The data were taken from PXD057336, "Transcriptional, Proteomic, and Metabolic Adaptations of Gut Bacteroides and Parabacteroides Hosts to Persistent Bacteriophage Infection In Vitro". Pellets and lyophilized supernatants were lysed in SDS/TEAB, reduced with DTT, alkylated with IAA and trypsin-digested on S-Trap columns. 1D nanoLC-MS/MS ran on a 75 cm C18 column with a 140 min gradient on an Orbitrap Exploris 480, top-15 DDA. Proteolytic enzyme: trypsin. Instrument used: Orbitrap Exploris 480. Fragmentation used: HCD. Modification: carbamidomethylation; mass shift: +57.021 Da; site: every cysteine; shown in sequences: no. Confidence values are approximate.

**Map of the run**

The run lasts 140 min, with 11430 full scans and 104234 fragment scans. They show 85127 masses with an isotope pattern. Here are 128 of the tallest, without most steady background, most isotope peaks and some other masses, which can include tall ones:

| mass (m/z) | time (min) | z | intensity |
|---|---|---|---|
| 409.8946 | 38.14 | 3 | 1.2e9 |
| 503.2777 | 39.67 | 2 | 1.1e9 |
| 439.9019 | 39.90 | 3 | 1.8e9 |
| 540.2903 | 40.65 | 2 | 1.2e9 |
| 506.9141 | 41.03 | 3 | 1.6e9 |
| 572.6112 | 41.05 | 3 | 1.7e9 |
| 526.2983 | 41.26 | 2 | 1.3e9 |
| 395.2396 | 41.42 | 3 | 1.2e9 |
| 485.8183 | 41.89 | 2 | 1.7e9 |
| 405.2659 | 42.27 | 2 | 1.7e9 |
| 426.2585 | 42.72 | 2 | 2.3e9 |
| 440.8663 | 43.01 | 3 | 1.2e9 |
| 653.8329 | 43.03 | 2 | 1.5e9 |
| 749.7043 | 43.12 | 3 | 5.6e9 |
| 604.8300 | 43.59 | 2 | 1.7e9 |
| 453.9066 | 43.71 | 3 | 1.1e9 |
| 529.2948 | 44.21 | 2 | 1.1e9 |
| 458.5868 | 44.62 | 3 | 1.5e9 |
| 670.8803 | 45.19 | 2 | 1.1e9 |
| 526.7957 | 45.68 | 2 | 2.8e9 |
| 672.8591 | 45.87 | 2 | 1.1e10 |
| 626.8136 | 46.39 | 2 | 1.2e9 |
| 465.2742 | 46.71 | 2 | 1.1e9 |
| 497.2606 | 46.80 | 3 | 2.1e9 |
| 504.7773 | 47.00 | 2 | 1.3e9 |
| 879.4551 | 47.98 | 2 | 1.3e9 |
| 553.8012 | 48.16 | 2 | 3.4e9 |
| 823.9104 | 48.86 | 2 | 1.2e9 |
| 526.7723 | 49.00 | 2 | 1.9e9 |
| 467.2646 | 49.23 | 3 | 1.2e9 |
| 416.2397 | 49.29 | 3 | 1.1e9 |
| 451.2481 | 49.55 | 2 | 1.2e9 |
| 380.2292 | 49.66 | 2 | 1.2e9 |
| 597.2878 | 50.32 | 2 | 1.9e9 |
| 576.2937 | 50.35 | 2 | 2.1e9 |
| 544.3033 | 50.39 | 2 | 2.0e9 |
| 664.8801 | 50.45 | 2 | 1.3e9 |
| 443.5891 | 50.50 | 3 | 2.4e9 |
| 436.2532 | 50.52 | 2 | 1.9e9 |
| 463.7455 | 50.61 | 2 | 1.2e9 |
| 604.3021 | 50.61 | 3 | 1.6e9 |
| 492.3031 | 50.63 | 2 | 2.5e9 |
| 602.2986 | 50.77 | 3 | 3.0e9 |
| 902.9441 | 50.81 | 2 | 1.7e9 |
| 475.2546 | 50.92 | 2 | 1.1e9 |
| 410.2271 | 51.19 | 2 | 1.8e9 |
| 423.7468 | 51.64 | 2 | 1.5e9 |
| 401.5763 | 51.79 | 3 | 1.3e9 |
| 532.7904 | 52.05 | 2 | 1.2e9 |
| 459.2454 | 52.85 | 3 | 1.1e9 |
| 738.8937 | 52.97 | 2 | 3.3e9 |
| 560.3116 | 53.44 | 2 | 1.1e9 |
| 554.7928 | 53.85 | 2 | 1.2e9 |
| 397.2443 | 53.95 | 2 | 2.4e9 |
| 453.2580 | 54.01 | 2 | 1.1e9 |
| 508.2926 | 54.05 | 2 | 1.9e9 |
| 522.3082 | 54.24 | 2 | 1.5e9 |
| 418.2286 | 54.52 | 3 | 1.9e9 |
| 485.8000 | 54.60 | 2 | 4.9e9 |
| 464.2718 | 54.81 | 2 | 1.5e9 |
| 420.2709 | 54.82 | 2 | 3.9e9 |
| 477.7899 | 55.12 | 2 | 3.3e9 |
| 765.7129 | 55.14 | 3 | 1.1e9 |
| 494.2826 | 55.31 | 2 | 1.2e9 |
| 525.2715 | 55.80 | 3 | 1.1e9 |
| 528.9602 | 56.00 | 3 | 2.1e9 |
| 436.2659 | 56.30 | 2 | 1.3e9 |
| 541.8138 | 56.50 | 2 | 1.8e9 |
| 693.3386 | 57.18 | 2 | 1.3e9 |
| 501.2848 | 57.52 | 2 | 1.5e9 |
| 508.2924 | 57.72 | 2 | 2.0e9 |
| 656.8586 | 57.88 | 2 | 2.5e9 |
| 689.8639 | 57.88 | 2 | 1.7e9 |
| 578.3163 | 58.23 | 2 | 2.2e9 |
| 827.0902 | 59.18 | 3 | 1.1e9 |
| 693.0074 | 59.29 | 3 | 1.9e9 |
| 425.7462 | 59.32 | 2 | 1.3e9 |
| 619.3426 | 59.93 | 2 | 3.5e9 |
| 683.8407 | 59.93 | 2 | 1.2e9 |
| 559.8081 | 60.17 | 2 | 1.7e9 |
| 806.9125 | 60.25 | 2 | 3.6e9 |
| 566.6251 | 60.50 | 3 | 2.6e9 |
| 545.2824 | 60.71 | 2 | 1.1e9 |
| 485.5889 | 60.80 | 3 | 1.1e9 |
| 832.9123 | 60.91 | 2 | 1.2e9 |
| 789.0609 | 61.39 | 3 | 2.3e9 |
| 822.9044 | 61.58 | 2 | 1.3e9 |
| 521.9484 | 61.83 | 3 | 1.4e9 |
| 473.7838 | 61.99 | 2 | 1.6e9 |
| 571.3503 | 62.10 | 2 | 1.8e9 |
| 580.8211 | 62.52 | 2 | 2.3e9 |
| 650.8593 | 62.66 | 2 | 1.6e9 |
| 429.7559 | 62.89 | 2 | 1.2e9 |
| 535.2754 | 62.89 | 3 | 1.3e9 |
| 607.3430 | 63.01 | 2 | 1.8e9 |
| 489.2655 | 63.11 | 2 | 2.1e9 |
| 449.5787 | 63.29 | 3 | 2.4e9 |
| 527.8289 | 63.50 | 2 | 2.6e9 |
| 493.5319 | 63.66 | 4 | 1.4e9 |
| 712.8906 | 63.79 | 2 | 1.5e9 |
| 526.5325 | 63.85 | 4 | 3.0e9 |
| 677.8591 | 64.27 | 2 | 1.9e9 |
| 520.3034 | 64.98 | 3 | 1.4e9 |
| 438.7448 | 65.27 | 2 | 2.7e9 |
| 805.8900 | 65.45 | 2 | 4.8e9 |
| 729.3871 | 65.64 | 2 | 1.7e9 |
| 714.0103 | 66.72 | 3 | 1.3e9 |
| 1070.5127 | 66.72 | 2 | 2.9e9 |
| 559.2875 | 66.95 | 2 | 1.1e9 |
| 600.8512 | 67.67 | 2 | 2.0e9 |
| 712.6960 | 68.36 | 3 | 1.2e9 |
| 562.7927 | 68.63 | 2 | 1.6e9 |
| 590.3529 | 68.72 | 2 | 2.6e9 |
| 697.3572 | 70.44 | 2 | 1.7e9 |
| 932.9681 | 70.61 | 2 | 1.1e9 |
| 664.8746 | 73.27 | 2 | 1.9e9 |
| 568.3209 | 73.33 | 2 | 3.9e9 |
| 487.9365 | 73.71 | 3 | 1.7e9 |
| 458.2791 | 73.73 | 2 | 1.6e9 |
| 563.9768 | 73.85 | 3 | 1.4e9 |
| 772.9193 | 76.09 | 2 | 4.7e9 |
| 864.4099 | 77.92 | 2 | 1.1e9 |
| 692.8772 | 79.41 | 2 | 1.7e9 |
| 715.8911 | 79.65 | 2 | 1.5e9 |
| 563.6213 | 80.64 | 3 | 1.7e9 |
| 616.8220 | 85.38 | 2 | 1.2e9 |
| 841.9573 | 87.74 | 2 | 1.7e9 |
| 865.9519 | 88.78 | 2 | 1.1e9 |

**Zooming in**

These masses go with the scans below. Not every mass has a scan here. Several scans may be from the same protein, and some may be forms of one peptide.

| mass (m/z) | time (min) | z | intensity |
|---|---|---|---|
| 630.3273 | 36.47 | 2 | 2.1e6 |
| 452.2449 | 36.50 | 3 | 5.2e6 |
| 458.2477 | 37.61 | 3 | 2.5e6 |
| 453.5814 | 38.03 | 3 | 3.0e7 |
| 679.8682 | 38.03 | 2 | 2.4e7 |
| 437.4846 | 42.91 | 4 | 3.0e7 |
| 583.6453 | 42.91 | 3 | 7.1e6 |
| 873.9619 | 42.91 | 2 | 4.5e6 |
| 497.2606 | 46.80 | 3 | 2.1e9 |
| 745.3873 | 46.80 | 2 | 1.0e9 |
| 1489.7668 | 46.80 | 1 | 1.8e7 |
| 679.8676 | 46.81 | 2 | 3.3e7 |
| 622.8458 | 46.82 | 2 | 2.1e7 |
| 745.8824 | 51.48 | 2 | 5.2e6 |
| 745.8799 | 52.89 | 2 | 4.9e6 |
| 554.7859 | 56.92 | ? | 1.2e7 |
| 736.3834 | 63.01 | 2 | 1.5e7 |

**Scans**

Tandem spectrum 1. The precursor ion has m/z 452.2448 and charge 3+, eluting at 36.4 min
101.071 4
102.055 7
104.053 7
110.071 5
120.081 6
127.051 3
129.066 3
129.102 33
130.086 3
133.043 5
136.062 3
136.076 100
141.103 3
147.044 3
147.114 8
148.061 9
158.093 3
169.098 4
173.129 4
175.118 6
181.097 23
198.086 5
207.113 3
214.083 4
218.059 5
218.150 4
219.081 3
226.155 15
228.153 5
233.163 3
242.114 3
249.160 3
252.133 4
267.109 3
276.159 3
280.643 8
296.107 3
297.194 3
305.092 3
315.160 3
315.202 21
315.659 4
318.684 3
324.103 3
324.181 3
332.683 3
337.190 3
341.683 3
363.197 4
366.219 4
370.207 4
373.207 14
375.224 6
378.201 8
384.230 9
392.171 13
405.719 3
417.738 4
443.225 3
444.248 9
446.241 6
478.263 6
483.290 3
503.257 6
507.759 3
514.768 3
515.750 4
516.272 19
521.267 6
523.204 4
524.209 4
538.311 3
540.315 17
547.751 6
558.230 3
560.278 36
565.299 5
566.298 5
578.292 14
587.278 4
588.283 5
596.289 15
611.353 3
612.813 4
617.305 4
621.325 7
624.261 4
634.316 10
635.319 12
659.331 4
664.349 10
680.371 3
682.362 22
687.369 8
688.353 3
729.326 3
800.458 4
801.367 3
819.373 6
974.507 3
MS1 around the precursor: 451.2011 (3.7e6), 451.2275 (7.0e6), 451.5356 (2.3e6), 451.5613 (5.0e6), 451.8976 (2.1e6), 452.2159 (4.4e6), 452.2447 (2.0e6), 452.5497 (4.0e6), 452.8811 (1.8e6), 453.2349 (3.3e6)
Identified fragments: -
Best hit: not identified

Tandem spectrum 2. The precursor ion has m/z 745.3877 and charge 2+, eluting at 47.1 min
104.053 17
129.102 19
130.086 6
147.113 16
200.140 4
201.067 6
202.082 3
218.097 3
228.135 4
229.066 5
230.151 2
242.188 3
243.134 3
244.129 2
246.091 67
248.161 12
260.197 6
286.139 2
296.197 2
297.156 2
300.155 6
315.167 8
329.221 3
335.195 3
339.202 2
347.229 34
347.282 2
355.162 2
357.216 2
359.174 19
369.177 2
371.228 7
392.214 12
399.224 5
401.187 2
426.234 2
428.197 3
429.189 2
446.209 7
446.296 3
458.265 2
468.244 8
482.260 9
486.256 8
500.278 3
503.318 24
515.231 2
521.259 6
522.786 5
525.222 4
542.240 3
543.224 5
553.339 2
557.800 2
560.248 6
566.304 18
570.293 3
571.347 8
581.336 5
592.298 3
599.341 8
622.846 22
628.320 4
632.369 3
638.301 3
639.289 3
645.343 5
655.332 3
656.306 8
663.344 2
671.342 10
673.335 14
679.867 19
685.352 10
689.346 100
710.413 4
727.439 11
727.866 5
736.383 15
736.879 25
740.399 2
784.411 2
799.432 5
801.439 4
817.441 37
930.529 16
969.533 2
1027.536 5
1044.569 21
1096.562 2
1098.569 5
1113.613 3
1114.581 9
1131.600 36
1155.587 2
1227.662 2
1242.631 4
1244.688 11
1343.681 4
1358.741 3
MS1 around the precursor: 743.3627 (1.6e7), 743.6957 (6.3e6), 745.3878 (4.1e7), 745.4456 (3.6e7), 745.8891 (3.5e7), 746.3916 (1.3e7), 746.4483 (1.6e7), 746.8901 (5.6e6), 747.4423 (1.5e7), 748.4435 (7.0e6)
Identified fragments: 147.113: y1 +K; 248.161: y2 +T; 335.195: y3 +S; 392.214: y4 +G; 521.259: y5 +E; 592.298: y6 +A; 689.346: y7 +P; 817.441: y8 +K; 930.529: y9 +L; 1044.569: y10 +N; 522.786: y10^2; 1131.600: y11 +S; 566.304: y11^2; 1244.688: y12 +L; 622.846: y12^2; 1358.741: y13 +N; 679.867: y13^2; 246.091: b2 +MN; 359.174: b3 +L; 446.209: b4 +S; 560.248: b5 +N; 673.335: b6 +L; 801.439: b7 +K; 969.533: b9 +PA; 1098.569: b10 +E; 1155.587: b11 +G; 1242.631: b12 +S; 1343.681: b13 +T; 129.102: y1-18; 130.086: y1-17; 230.151: y2-18; 671.342: y7-18; 799.432: y8-18; 1027.536: y10-17; 1114.581: y11-17; 557.800: y11-17^2; 1227.662: y12-17; 229.066: b2-17; 428.197: b4-18; 542.240: b5-18; 543.224: b5-17; 655.332: b6-18; 656.306: b6-17; 784.411: b7-17; 218.097: a2; 645.343: a6; 736.383: parent-18^2; 736.879: parent-17^2; 200.140: int. NL-28; 202.082: int. SN; 228.135: int. NL; 242.188: int. LK; 297.156: int. NLS-18; 315.167: int. NLS; 355.162: int. PAEG; 426.234: int. KPAE; 104.053: Imm-M
Best hit: MNLSNLKPAEGSTK
Estimated confidence: firm

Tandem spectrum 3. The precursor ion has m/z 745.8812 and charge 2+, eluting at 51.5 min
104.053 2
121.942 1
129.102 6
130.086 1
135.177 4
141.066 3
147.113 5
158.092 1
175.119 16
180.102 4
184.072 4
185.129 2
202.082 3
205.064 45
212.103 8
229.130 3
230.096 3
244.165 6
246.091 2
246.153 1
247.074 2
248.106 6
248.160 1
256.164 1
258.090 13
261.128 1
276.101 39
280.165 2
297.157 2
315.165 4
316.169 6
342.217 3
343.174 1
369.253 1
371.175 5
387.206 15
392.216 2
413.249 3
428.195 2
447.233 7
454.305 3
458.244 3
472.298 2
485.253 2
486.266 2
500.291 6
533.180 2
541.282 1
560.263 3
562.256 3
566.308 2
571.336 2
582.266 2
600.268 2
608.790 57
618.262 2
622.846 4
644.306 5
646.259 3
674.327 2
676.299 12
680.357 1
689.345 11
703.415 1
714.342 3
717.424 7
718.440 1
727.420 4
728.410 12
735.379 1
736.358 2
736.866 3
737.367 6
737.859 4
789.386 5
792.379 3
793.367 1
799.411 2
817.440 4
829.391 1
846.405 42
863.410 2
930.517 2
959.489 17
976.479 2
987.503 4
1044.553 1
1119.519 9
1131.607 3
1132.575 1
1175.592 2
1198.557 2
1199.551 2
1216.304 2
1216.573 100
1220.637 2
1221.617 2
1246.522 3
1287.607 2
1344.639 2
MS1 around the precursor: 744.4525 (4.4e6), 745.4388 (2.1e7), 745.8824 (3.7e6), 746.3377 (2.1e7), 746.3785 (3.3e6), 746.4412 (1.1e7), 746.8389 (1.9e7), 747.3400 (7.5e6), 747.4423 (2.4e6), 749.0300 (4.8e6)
Compared with scan 2, this peptide measures about 0.99 Da heavier. Shared peaks include scan 2's y4, y7, y8, y9, y10, y11, y11^2 and y12^2. Shifted by that mass, divided by the ion's charge: scan 2's b2 to 247.074, b6 to 674.327, b13 to 1344.639, y13^2 to 680.357.
Identified fragments: 147.113: y1 +K; 248.160: y2 +T; 392.216: y4 +GS; 689.345: y7 +PAE; 817.440: y8 +K; 930.517: y9 +L; 1044.553: y10 +N; 1131.607: y11 +S; 566.308: y11^2; 622.846: y12^2 +L; 680.357: y13^2 +N[+0.9840]; 247.074: b2 +MN[+0.9840]; 674.327: b6; 1344.639: b13; 129.102: y1-18; 130.086: y1-17; 736.866: parent-18^2; 737.367: parent-17^2; 104.053: Imm-M
Best hit: MN[+0.9840]LSNLKPAEGSTK
Estimated confidence: good

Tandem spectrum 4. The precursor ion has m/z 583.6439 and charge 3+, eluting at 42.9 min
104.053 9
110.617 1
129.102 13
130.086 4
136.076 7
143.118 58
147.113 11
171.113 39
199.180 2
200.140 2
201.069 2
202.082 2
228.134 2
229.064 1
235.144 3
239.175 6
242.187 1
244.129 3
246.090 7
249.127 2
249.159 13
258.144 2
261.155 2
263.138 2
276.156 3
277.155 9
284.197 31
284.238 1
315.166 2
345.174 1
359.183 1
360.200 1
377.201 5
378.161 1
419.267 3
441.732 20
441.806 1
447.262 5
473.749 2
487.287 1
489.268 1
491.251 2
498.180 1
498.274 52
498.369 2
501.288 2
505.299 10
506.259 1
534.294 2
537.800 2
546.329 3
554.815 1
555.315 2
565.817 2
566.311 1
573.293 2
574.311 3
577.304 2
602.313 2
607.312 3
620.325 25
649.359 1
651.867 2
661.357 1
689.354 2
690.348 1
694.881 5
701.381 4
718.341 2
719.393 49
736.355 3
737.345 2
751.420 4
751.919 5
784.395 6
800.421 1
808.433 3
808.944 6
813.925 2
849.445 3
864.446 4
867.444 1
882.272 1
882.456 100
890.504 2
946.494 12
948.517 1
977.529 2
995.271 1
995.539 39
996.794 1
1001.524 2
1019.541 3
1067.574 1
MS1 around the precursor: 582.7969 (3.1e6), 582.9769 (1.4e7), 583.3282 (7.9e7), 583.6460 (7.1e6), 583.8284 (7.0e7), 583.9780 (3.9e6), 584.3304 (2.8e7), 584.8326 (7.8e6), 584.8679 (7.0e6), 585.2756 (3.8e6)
Identified fragments: 649.359: y6; 849.445: y8 +AE; 946.494: y9 +P; 473.749: y9^2; 537.800: y10^2 +K; 694.881: y13^2 +SNL; 751.420: y14^2 +L; 808.433: y15^2 +N; 246.090: b2 +MN; 229.064: b2-17; 784.395: b7-17; 577.304: parent-17^3; 104.053: Imm-M; 751.919: y14^2 M+1
Best hit: MNLSNLKPAEGSTKTR selected as M+2
Estimated confidence: fair

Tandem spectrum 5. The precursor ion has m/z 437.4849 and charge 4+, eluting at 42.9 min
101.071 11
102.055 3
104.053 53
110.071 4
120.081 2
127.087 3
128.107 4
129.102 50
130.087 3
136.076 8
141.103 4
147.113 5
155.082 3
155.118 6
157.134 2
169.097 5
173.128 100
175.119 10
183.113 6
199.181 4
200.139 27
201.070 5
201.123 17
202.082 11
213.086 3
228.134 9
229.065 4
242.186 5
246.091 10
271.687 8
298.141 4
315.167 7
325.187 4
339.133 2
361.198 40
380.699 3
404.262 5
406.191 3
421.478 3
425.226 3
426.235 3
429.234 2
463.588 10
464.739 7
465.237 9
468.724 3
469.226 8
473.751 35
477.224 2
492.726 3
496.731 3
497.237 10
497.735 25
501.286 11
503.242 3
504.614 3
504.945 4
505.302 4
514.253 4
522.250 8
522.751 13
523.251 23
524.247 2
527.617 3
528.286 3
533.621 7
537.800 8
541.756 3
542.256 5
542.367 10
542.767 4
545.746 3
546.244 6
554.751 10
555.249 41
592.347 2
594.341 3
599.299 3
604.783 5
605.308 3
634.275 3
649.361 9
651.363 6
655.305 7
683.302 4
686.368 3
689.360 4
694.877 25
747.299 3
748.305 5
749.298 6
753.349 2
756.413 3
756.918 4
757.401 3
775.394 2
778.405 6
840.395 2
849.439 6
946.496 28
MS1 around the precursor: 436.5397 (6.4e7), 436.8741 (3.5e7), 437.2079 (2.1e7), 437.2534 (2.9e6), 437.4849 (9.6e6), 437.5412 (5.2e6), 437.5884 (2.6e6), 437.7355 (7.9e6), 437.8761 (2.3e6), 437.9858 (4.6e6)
Against scan 2, the neutral mass is about 257.15 Da heavier. Shared peaks include scan 2's b2. Moved by the same mass: that scan's y1 to 404.262 (y3 here), y3 to 592.347 (y5 here), y4 to 649.361 (y6 here), y5 to 778.405 (y7 here), y6 to 849.439 (y8 here).
Identified fragments: 175.119: y1 +R; 404.262: y3 +KT; 592.347: y5 +ST; 649.361: y6 +G; 325.187: y6^2; 778.405: y7 +E; 849.439: y8 +A; 425.226: y8^2; 946.496: y9 +P; 473.751: y9^2; 537.800: y10^2 +K; 594.341: y11^2 +L; 651.363: y12^2 +N; 694.877: y13^2 +S; 463.588: y13^3; 501.286: y14^3 +L; 246.091: b2 +MN; 380.699: y7-18^2; 465.237: y9-17^2; 686.368: y13-17^2; 229.065: b2-17; 298.141: int. PAE; 315.167: int. NLS; 426.235: int. KPAE; 102.055: Imm-E; 104.053: Imm-M
Best hit: MNLSNLKPAEGSTKTR
Estimated confidence: firm

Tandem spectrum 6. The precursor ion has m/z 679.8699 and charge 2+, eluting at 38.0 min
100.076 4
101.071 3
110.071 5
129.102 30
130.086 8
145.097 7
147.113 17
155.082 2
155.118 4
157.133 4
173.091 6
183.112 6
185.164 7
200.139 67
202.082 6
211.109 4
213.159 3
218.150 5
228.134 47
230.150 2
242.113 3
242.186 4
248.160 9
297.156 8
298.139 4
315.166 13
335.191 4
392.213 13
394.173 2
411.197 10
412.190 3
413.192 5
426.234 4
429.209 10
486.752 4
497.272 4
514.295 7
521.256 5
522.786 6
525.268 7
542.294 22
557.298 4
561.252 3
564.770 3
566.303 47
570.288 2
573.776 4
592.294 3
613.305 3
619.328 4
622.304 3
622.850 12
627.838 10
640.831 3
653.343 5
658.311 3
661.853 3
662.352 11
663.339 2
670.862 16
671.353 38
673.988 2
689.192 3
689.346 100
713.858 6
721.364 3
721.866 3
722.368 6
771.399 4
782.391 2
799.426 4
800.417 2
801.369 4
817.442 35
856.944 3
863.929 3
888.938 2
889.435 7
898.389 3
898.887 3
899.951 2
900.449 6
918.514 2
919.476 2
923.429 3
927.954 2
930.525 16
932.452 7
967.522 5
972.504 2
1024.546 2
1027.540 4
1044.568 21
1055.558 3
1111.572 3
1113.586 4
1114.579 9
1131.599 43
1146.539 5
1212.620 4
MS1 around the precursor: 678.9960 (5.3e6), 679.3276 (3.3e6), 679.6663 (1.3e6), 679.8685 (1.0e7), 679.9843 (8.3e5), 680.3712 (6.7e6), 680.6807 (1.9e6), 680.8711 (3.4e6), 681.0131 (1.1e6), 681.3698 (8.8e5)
Compared with scan 2, this peptide measures about 131.04 Da lighter. Recurring here: that scan's y7, y8, y9, y10, y10^2, y11, y11^2 and y12^2. Moved by the same mass: scan 2's b3 to 228.134 (b2 here), b4 to 315.166 (b3 here), b5 to 429.209 (b4 here), b6 to 542.294 (b5 here), b10 to 967.522 (b9 here).
Identified fragments: 147.113: y1 +K; 248.160: y2 +T; 335.191: y3 +S; 392.213: y4 +G; 521.256: y5 +E; 592.294: y6 +A; 689.346: y7 +P; 817.442: y8 +K; 930.525: y9 +L; 1044.568: y10 +N; 522.786: y10^2; 1131.599: y11 +S; 566.303: y11^2; 622.850: y12^2 +L; 228.134: b2 +NL; 315.166: b3 +S; 429.209: b4 +N; 542.294: b5 +L; 967.522: b9; 1024.546: b10 +G; 1111.572: b11 +S; 1212.620: b12 +T; 129.102: y1-18; 130.086: y1-17; 230.150: y2-18; 799.426: y8-18; 800.417: y8-17; 1027.540: y10-17; 1113.586: y11-18; 1114.579: y11-17; 557.298: y11-18^2; 211.109: b2-17; 297.156: b3-18; 298.139: b3-17; 411.197: b4-18; 525.268: b5-17; 200.139: a2; 514.295: a5; 670.862: parent-18^2; 671.353: parent-17^2; 202.082: int. SN; 242.186: int. LK; 426.234: int. KPAE
Best hit: NLSNLKPAEGSTK
Estimated confidence: firm

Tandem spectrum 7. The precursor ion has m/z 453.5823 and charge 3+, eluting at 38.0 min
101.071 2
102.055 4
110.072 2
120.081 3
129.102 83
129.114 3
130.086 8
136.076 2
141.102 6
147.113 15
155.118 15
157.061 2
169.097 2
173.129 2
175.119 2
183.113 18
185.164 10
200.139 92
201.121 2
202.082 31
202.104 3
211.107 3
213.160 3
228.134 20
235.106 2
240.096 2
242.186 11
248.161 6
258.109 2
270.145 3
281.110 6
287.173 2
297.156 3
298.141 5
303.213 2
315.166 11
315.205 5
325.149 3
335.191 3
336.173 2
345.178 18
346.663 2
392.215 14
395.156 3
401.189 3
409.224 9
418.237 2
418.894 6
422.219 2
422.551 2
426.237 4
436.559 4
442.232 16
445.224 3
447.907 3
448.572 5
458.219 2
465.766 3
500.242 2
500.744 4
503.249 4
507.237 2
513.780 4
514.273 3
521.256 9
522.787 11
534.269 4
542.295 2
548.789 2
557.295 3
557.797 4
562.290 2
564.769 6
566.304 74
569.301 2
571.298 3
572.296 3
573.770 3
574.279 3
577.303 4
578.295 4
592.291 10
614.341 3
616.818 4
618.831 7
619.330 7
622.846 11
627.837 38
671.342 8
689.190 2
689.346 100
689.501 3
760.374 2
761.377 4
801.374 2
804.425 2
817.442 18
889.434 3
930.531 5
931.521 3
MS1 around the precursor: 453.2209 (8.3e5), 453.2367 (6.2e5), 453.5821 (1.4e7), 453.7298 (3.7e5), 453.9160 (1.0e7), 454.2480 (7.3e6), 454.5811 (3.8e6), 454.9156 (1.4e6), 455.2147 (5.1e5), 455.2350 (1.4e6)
The same neutral mass as scan 6, at another charge and at about the same time. The peaks in common include scan 6's y5, y6, y7, y8, y9, y10^2, y11^2 and y12^2.
Identified fragments: 147.113: y1 +K; 248.161: y2 +T; 335.191: y3 +S; 392.215: y4 +G; 521.256: y5 +E; 592.291: y6 +A; 689.346: y7 +P; 345.178: y7^2; 817.442: y8 +K; 409.224: y8^2; 930.531: y9 +L; 465.766: y9^2; 522.787: y10^2 +N; 566.304: y11^2 +S; 622.846: y12^2 +L; 228.134: b2 +NL; 315.166: b3 +S; 542.295: b5 +NL; 129.102: y1-18; 130.086: y1-17; 503.249: y5-18; 574.279: y6-18; 671.342: y7-18; 336.173: y7-18^2; 513.780: y10-18^2; 514.273: y10-17^2; 557.295: y11-18^2; 211.107: b2-17; 297.156: b3-18; 298.141: b3-17; 200.139: a2; 287.173: a3; 447.907: parent-17^3; 141.102: int. PA-28; 169.097: int. PA; 173.129: int. LS-28; 183.113: int. LS-18; 201.121: int. LS; 202.082: int. SN; 240.096: int. AEG-18; 242.186: int. LK; 258.109: int. AEG; 426.237: int. KPAE; 102.055: Imm-E; 557.797: y11-18^2 M+1
Best hit: NLSNLKPAEGSTK
Estimated confidence: firm

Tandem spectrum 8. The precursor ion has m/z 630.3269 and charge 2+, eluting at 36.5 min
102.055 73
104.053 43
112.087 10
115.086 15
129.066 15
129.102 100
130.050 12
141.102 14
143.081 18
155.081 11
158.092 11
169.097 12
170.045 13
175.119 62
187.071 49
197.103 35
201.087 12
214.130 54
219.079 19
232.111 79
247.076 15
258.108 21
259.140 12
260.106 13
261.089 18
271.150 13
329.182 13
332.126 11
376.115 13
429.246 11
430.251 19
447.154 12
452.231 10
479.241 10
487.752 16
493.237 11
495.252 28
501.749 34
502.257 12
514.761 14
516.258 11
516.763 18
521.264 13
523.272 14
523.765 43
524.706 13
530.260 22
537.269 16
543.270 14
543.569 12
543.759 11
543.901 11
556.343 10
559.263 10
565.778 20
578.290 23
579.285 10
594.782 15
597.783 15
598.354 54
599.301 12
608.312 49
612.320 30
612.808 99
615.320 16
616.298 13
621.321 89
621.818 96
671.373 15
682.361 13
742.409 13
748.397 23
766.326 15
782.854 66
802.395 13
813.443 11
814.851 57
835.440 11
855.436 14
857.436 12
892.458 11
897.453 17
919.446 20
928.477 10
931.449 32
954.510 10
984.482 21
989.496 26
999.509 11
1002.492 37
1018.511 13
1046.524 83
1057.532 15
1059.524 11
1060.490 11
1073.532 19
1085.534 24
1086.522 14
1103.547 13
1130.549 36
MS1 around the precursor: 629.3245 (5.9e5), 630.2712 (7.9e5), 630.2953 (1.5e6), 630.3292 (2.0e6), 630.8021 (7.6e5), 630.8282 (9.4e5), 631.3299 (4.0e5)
Identified fragments: 175.119: y1 +R; 521.264: y5; 578.290: y6 +G; 748.397: y8 +GL; 892.458: y10 +GS; 989.496: y11 +P; 495.252: y11^2; 1046.524: y12 +G; 523.765: y12^2; 214.130: b2 +GR; 271.150: b3 +G; 682.361: b8; 897.453: b11 +GGT; 984.482: b12 +S; 1085.534: b13 +T; 543.270: b13^2; 158.092: y1-17; 259.140: y2-17; 514.761: y12-18^2; 197.103: b2-17; 1057.532: a13; 621.321: parent-18^2; 621.818: parent-17^2; 329.182: int. LGGT; 112.087: Imm-R-17
Best hit: GRGPGSGLGGTSTR
Estimated confidence: firm

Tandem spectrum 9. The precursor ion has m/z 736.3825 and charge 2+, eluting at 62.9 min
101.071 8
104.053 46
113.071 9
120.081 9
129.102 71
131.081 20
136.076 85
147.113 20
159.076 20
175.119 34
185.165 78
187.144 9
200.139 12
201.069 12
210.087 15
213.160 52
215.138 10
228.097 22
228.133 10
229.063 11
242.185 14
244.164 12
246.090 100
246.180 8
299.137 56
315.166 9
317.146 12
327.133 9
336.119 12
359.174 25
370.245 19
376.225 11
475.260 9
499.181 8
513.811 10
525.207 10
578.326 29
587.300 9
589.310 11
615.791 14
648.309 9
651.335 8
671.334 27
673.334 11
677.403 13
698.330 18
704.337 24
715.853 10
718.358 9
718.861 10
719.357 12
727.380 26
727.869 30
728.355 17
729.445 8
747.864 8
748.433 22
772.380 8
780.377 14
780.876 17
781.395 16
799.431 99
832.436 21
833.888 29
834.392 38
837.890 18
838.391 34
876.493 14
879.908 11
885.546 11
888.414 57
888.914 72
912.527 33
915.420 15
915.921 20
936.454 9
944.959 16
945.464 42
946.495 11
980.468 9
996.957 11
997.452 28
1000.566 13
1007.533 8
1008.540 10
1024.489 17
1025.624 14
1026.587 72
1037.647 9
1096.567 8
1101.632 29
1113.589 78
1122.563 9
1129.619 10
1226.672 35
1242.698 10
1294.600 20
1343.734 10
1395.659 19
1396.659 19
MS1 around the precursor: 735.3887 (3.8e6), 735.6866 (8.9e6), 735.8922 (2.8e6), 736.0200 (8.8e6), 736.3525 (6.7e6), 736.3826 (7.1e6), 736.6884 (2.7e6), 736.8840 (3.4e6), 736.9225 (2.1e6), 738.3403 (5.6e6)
Identified fragments: 147.113: y1 +K; 671.334: y7; 799.431: y8 +K; 1113.589: y11 +SNL; 1226.672: y12 +L; 246.090: b2 +MN; 359.174: b3 +L; 673.334: b6 +SNL; 129.102: y1-18; 1008.540: y10-18; 1096.567: y11-17; 229.063: b2-17; 727.380: parent-18^2; 727.869: parent-17^2; 210.087: int. GST[-18.0106]-18; 228.097: int. GST[-18.0106]; 315.166: int. NLS; 104.053: Imm-M
Best hit: MNLSNLKPAEGST[-18.0106]K
Estimated confidence: speculative
Other candidates: MNLSNLKPAE[-18.0106]GSTK [speculative]; MNLSNLKPAEGS[-18.0106]TK [speculative]

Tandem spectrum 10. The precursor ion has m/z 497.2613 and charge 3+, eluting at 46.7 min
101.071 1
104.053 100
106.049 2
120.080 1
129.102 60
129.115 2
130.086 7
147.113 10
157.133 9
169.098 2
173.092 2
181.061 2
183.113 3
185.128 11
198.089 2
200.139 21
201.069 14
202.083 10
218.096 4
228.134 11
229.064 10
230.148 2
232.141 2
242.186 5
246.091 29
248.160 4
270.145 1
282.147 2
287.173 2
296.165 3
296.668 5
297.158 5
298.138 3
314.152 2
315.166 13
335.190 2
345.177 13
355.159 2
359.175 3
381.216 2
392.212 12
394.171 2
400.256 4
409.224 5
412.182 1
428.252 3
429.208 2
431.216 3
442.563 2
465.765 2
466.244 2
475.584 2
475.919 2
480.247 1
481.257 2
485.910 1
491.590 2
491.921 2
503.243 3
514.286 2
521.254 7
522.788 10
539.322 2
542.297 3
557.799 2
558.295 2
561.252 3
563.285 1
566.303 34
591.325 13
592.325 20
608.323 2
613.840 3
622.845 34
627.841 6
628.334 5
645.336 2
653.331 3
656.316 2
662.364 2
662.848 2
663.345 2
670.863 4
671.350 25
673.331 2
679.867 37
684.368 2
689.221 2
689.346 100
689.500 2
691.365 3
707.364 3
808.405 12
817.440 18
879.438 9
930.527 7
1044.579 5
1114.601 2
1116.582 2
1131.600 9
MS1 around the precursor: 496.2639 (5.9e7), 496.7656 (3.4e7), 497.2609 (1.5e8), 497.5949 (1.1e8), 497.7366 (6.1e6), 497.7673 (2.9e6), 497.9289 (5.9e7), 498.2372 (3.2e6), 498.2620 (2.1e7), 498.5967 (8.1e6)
The same neutral mass as scan 2, at another charge and at about the same time. Recurring here: that scan's y7, y8, y9, y10^2, y11, y11^2, y12^2 and y13^2.
Identified fragments: 147.113: y1 +K; 248.160: y2 +T; 335.190: y3 +S; 392.212: y4 +G; 521.254: y5 +E; 689.346: y7 +PA; 345.177: y7^2; 817.440: y8 +K; 409.224: y8^2; 930.527: y9 +L; 465.765: y9^2; 522.788: y10^2 +N; 1131.600: y11 +S; 566.303: y11^2; 622.845: y12^2 +L; 679.867: y13^2 +N; 246.091: b2 +MN; 359.175: b3 +L; 673.331: b6 +SNL; 129.102: y1-18; 130.086: y1-17; 230.148: y2-18; 503.243: y5-18; 613.840: y12-18^2; 670.863: y13-18^2; 671.350: y13-17^2; 229.064: b2-17; 218.096: a2; 645.336: a6; 491.590: parent-17^3; 169.098: int. PA; 200.139: int. NL-28; 202.083: int. SN; 228.134: int. NL; 242.186: int. LK; 297.158: int. NLS-18; 298.138: int. PAE; 315.166: int. NLS; 355.159: int. PAEG; 428.252: int. LSNL; 429.208: int. NLSN; 104.053: Imm-M; 491.921: parent-17^3 M+1
Best hit: MNLSNLKPAEGSTK
Estimated confidence: firm

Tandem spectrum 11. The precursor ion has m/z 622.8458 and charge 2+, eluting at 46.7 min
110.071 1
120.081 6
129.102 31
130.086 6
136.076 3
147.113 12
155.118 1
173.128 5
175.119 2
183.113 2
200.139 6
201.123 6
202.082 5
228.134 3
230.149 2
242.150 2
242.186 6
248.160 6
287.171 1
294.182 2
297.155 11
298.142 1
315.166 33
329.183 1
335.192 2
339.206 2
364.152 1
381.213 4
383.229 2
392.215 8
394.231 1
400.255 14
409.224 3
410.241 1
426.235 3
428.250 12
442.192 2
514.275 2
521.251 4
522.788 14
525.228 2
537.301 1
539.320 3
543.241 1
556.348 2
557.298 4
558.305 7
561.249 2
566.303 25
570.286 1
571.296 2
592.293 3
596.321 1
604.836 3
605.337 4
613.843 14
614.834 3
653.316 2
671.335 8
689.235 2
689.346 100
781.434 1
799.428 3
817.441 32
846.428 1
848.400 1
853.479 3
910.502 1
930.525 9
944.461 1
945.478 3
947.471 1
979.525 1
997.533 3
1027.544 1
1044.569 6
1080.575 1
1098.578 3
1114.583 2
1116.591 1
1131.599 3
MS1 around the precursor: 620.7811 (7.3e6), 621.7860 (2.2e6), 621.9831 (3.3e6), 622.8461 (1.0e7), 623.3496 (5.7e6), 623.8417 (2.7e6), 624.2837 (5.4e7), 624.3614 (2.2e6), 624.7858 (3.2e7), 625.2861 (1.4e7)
Against scan 7, this peptide measures about 114.05 Da lighter. The peaks in common include scan 7's y5, y6, y7, y8, y8^2, y9, y10^2 and y11^2. Shifted by that mass: that scan's b3 to 201.123 (b2 here), b5 to 428.250 (b4 here).
Identified fragments: 147.113: y1 +K; 248.160: y2 +T; 335.192: y3 +S; 392.215: y4 +G; 521.251: y5 +E; 592.293: y6 +A; 689.346: y7 +P; 817.441: y8 +K; 409.224: y8^2; 930.525: y9 +L; 1044.569: y10 +N; 522.788: y10^2; 1131.599: y11 +S; 566.303: y11^2; 201.123: b2 +LS; 315.166: b3 +N; 428.250: b4 +L; 556.348: b5 +K; 853.479: b8 +PAE; 910.502: b9 +G; 997.533: b10 +S; 1098.578: b11 +T; 129.102: y1-18; 130.086: y1-17; 230.149: y2-18; 671.335: y7-18; 799.428: y8-18; 1027.544: y10-17; 514.275: y10-17^2; 1114.583: y11-17; 557.298: y11-18^2; 183.113: b2-18; 297.155: b3-18; 298.142: b3-17; 410.241: b4-18; 539.320: b5-17; 979.525: b10-18; 1080.575: b11-18; 173.128: a2; 287.171: a3; 400.255: a4; 613.843: parent-18^2; 200.139: int. NL-28; 202.082: int. SN; 228.134: int. NL; 242.186: int. LK; 426.235: int. KPAE; 442.192: int. PAEGS; 543.241: int. PAEGST
Best hit: LSNLKPAEGSTK
Estimated confidence: firm

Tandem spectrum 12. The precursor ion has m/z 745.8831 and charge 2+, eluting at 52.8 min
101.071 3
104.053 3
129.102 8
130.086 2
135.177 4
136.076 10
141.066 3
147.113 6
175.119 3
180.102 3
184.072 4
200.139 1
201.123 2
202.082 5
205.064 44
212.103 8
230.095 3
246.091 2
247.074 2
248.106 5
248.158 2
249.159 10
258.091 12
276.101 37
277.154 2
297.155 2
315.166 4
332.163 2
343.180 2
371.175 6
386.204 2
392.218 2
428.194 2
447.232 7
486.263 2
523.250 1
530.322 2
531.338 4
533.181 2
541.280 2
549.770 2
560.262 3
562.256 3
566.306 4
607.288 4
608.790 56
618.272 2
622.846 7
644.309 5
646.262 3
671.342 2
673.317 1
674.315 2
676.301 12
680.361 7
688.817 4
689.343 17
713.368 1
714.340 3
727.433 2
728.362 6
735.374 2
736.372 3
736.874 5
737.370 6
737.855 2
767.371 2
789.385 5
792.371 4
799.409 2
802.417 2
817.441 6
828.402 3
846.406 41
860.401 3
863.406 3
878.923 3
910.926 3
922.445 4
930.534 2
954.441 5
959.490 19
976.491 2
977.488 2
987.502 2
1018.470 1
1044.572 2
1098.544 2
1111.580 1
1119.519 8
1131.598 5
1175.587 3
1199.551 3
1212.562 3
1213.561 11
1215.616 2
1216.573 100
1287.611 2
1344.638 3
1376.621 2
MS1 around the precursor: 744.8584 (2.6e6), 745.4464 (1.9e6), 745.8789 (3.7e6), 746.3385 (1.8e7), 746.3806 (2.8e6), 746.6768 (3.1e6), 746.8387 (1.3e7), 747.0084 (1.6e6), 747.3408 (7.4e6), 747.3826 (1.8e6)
The same precursor as scan 3. The peaks in common include that scan's y7, y8, y9, y10, y11, y11^2, y12^2 and y13^2.
Identified fragments: 147.113: y1 +K; 248.158: y2 +T; 392.218: y4 +GS; 689.343: y7 +PAE; 817.441: y8 +K; 930.534: y9 +L; 1044.572: y10 +N; 1131.598: y11 +S; 566.306: y11^2; 622.846: y12^2 +L; 680.361: y13^2 +N[+0.9840]; 247.074: b2 +MN[+0.9840]; 674.315: b6; 802.417: b7 +K; 1344.638: b13; 129.102: y1-18; 130.086: y1-17; 671.342: y7-18; 541.280: b10-18^2; 332.163: a3; 736.874: parent-18^2; 737.370: parent-17^2; 104.053: Imm-M
Best hit: MN[+0.9840]LSNLKPAEGSTK
Estimated confidence: good

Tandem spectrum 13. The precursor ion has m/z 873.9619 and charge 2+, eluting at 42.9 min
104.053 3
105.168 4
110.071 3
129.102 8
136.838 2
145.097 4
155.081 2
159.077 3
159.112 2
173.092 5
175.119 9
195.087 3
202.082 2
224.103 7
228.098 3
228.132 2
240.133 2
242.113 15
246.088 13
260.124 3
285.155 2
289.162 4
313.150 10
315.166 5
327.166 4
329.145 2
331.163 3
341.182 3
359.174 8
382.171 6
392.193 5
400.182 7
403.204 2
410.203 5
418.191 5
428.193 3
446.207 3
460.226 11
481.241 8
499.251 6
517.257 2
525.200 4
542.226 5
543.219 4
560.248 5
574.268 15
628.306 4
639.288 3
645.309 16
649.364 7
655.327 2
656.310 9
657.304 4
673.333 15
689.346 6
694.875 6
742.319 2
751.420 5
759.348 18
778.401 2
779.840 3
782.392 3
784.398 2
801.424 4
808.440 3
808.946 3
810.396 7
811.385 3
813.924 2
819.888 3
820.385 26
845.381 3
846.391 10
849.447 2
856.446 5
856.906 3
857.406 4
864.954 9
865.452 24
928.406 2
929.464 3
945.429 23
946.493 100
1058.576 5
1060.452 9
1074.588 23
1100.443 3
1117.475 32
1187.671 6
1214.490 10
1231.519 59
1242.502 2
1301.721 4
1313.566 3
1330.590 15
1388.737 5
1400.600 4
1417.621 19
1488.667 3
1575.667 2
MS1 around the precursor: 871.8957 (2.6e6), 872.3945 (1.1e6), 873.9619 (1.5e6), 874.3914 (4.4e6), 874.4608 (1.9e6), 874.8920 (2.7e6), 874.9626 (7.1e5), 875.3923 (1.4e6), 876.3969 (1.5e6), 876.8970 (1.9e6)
The same neutral mass as scan 5, at another charge and at about the same time. Shared peaks include scan 5's b2, y1, y6, y7, y8, y9 and y13^2.
Identified fragments: 175.119: y1 +R; 649.364: y6; 778.401: y7 +E; 849.447: y8 +A; 946.493: y9 +P; 1074.588: y10 +K; 1187.671: y11 +L; 1301.721: y12 +N; 1388.737: y13 +S; 694.875: y13^2; 751.420: y14^2 +L; 808.440: y15^2 +N; 246.088: b2 +MN; 359.174: b3 +L; 446.207: b4 +S; 560.248: b5 +N; 673.333: b6 +L; 801.424: b7 +K; 929.464: y9-17; 428.193: b4-18; 543.219: b5-17; 655.327: b6-18; 656.310: b6-17; 784.398: b7-17; 864.954: parent-18^2; 865.452: parent-17^2; 315.166: int. NLS; 104.053: Imm-M; 808.946: y15^2 M+1
Best hit: MNLSNLKPAEGSTKTR
Estimated confidence: firm
Probably mixed in: ATSASVNGDWNANGNNR (2+, m/z 874.39): 173.092: b2; 260.124: b3; 289.162: y2; 331.163: b4; 403.204: y3; 418.191: b5; 460.226: y4; 517.257: b6; 574.268: y5; 645.309: y6; 759.348: y7; 945.429: y8; 1060.452: y9; 1117.475: y10; 1231.519: y11; 1330.590: y12; 1417.621: y13

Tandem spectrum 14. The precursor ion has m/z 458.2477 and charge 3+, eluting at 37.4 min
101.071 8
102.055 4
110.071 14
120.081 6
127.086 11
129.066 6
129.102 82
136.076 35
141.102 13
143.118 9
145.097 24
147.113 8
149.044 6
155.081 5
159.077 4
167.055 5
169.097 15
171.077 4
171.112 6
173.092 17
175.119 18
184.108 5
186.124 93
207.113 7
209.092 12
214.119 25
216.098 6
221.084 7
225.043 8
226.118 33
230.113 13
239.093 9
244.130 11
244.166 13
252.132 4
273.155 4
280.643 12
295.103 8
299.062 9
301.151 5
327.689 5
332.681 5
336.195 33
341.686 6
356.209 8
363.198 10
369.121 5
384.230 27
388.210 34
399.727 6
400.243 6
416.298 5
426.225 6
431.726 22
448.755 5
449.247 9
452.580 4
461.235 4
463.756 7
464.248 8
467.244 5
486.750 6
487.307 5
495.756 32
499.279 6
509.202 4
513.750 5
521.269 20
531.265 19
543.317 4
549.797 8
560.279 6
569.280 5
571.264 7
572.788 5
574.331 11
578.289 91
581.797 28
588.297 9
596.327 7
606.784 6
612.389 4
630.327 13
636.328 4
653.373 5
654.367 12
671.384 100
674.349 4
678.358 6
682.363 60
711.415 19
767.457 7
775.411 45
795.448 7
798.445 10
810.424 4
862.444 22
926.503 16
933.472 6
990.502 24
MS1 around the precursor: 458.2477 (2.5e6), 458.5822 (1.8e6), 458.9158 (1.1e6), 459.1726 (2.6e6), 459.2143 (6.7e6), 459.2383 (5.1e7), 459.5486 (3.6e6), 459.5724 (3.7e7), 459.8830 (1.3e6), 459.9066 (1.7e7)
Compared with scan 8, this peptide measures about 113.08 Da heavier. Shared peaks include scan 8's y1, y5 and y6. Shifted by that mass: scan 8's b3 to 384.230 (b4 here), b8 to 795.448 (b9 here).
Identified fragments: 175.119: y1 +R; 363.198: y3 +ST; 464.248: y4 +T; 521.269: y5 +G; 578.289: y6 +G; 630.327: y14^2; 171.112: b2 +IG; 384.230: b4 +RG; 682.363: b8; 341.686: b8^2; 795.448: b9 +L; 252.132: y5-18^2; 560.279: y6-18; 280.643: y6-18^2; 674.349: y7-17; 184.108: b4-17^2; 332.681: b8-18^2; 143.118: a2; 654.367: a8; 767.457: a9; 216.098: int. GGT
Best hit: IGRGPGSGLGGTSTR
Estimated confidence: firm
Probably mixed in: NVTAGASPM[+15.9949]DIKR (3+, m/z 459.24): 214.119: b2; 416.298: y3; 678.358: y5; 775.411: y6; 862.444: y7; 990.502: y9

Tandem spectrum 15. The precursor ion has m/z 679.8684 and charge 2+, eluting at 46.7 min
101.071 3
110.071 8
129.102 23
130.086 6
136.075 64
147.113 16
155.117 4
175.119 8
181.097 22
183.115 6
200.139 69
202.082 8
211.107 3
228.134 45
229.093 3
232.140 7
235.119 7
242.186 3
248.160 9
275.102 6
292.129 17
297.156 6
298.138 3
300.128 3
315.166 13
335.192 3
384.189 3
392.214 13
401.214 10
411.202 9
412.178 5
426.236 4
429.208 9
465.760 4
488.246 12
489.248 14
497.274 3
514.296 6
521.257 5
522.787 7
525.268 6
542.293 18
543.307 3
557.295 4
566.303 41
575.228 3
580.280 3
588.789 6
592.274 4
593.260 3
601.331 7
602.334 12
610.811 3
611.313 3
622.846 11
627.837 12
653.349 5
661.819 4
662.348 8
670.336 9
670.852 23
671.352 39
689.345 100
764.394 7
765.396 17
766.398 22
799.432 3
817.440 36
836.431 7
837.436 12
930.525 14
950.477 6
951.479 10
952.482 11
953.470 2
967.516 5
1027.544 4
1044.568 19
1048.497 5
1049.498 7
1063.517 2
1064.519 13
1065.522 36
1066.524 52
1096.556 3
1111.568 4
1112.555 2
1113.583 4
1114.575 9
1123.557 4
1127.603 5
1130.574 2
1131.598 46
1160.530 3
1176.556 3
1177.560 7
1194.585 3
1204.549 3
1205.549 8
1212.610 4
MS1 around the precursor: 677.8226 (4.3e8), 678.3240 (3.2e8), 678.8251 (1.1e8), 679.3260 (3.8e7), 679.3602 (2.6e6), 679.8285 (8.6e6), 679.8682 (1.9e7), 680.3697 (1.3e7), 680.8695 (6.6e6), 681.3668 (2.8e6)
The same neutral mass as scan 7, in a different charge state, but 9 min later. Shared peaks include scan 7's y4, y5, y7, y8, y9, y10^2, y11^2 and y12^2.
Identified fragments: 147.113: y1 +K; 248.160: y2 +T; 335.192: y3 +S; 392.214: y4 +G; 521.257: y5 +E; 689.345: y7 +PA; 817.440: y8 +K; 930.525: y9 +L; 1044.568: y10 +N; 522.787: y10^2; 1131.598: y11 +S; 566.303: y11^2; 622.846: y12^2 +L; 228.134: b2 +NL; 315.166: b3 +S; 429.208: b4 +N; 542.293: b5 +L; 967.516: b9; 1111.568: b11 +GS; 1212.610: b12 +T; 129.102: y1-18; 130.086: y1-17; 799.432: y8-18; 1027.544: y10-17; 1113.583: y11-18; 1114.575: y11-17; 557.295: y11-18^2; 211.107: b2-17; 297.156: b3-18; 298.138: b3-17; 411.202: b4-18; 412.178: b4-17; 525.268: b5-17; 200.139: a2; 401.214: a4; 514.296: a5; 671.352: parent-17^2; 202.082: int. SN; 242.186: int. LK; 426.236: int. KPAE
Best hit: NLSNLKPAEGSTK
Estimated confidence: firm

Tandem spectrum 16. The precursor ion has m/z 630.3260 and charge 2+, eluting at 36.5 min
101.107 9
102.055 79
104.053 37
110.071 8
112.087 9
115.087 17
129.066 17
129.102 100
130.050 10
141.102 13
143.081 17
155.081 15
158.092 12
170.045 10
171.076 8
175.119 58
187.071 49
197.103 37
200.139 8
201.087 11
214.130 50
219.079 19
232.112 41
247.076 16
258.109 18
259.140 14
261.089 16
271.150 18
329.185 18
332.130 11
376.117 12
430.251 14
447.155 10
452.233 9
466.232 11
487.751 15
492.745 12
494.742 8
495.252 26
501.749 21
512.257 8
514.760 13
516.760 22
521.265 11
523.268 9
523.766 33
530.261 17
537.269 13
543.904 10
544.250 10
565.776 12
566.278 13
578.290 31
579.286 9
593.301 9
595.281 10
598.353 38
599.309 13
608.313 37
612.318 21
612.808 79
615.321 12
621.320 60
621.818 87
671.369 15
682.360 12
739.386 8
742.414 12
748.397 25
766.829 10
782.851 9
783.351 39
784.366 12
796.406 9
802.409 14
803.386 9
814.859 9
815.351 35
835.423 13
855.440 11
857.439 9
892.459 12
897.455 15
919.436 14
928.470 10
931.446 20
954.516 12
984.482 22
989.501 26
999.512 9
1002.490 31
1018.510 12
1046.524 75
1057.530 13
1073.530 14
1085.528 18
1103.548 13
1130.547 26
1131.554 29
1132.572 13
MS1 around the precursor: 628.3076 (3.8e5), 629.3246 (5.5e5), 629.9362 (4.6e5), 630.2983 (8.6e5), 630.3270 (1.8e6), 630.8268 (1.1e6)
The same precursor as scan 8 and at about the same time. Shared peaks include that scan's y5, y6, y8, y10, y11, y11^2, y12 and y12^2.
Identified fragments: 175.119: y1 +R; 521.265: y5; 578.290: y6 +G; 748.397: y8 +GL; 835.423: y9 +S; 892.459: y10 +G; 989.501: y11 +P; 495.252: y11^2; 1046.524: y12 +G; 523.766: y12^2; 214.130: b2 +GR; 271.150: b3 +G; 512.257: b6 +PGS; 682.360: b8 +GL; 739.386: b9 +G; 796.406: b10 +G; 897.455: b11 +T; 984.482: b12 +S; 492.745: b12^2; 1085.528: b13 +T; 158.092: y1-17; 259.140: y2-17; 514.760: y12-18^2; 593.301: y13-17^2; 197.103: b2-17; 621.320: parent-18^2; 621.818: parent-17^2; 112.087: Imm-R-17
Best hit: GRGPGSGLGGTSTR
Estimated confidence: firm

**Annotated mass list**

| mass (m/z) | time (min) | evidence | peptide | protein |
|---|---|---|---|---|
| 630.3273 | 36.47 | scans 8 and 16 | GRGPGSGLGGTSTR | rplO |
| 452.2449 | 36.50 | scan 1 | unknown | - |
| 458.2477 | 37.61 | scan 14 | IGRGPGSGLGGTSTR | rplO |
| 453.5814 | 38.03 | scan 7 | NLSNLKPAEGSTK | rplO |
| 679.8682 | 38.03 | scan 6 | NLSNLKPAEGSTK | rplO |
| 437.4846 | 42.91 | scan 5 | MNLSNLKPAEGSTKTR | rplO |
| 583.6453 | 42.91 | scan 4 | MNLSNLKPAEGSTKTR selected as M+2 (uncertain) | rplO, if the peptide is right |
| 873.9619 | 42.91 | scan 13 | MNLSNLKPAEGSTKTR | rplO |
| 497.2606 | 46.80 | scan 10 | MNLSNLKPAEGSTK | rplO |
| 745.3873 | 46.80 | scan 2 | MNLSNLKPAEGSTK | rplO |
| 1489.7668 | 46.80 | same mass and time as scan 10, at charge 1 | MNLSNLKPAEGSTK | rplO |
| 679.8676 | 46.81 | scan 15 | NLSNLKPAEGSTK | rplO |
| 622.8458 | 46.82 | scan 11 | LSNLKPAEGSTK | rplO |
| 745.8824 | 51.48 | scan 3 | MN[+0.9840]LSNLKPAEGSTK | rplO |
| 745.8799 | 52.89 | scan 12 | MN[+0.9840]LSNLKPAEGSTK | rplO |
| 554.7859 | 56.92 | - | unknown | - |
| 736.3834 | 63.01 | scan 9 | MNLSNLKPAEGST[-18.0106]K (only a guess) | rplO, if the peptide is right |

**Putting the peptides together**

- Scans 2, 3, 5, 6, 7, 8, 10, 11, 12, 13, 14, 15 and 16: 6 peptides of Large ribosomal subunit protein uL15 (rplO, A0A139L2T5, Bacteroides intestinalis). These scans cover residues 1-16 and 19-33 of its 148 residues. Scans 4 and 9 may belong here too.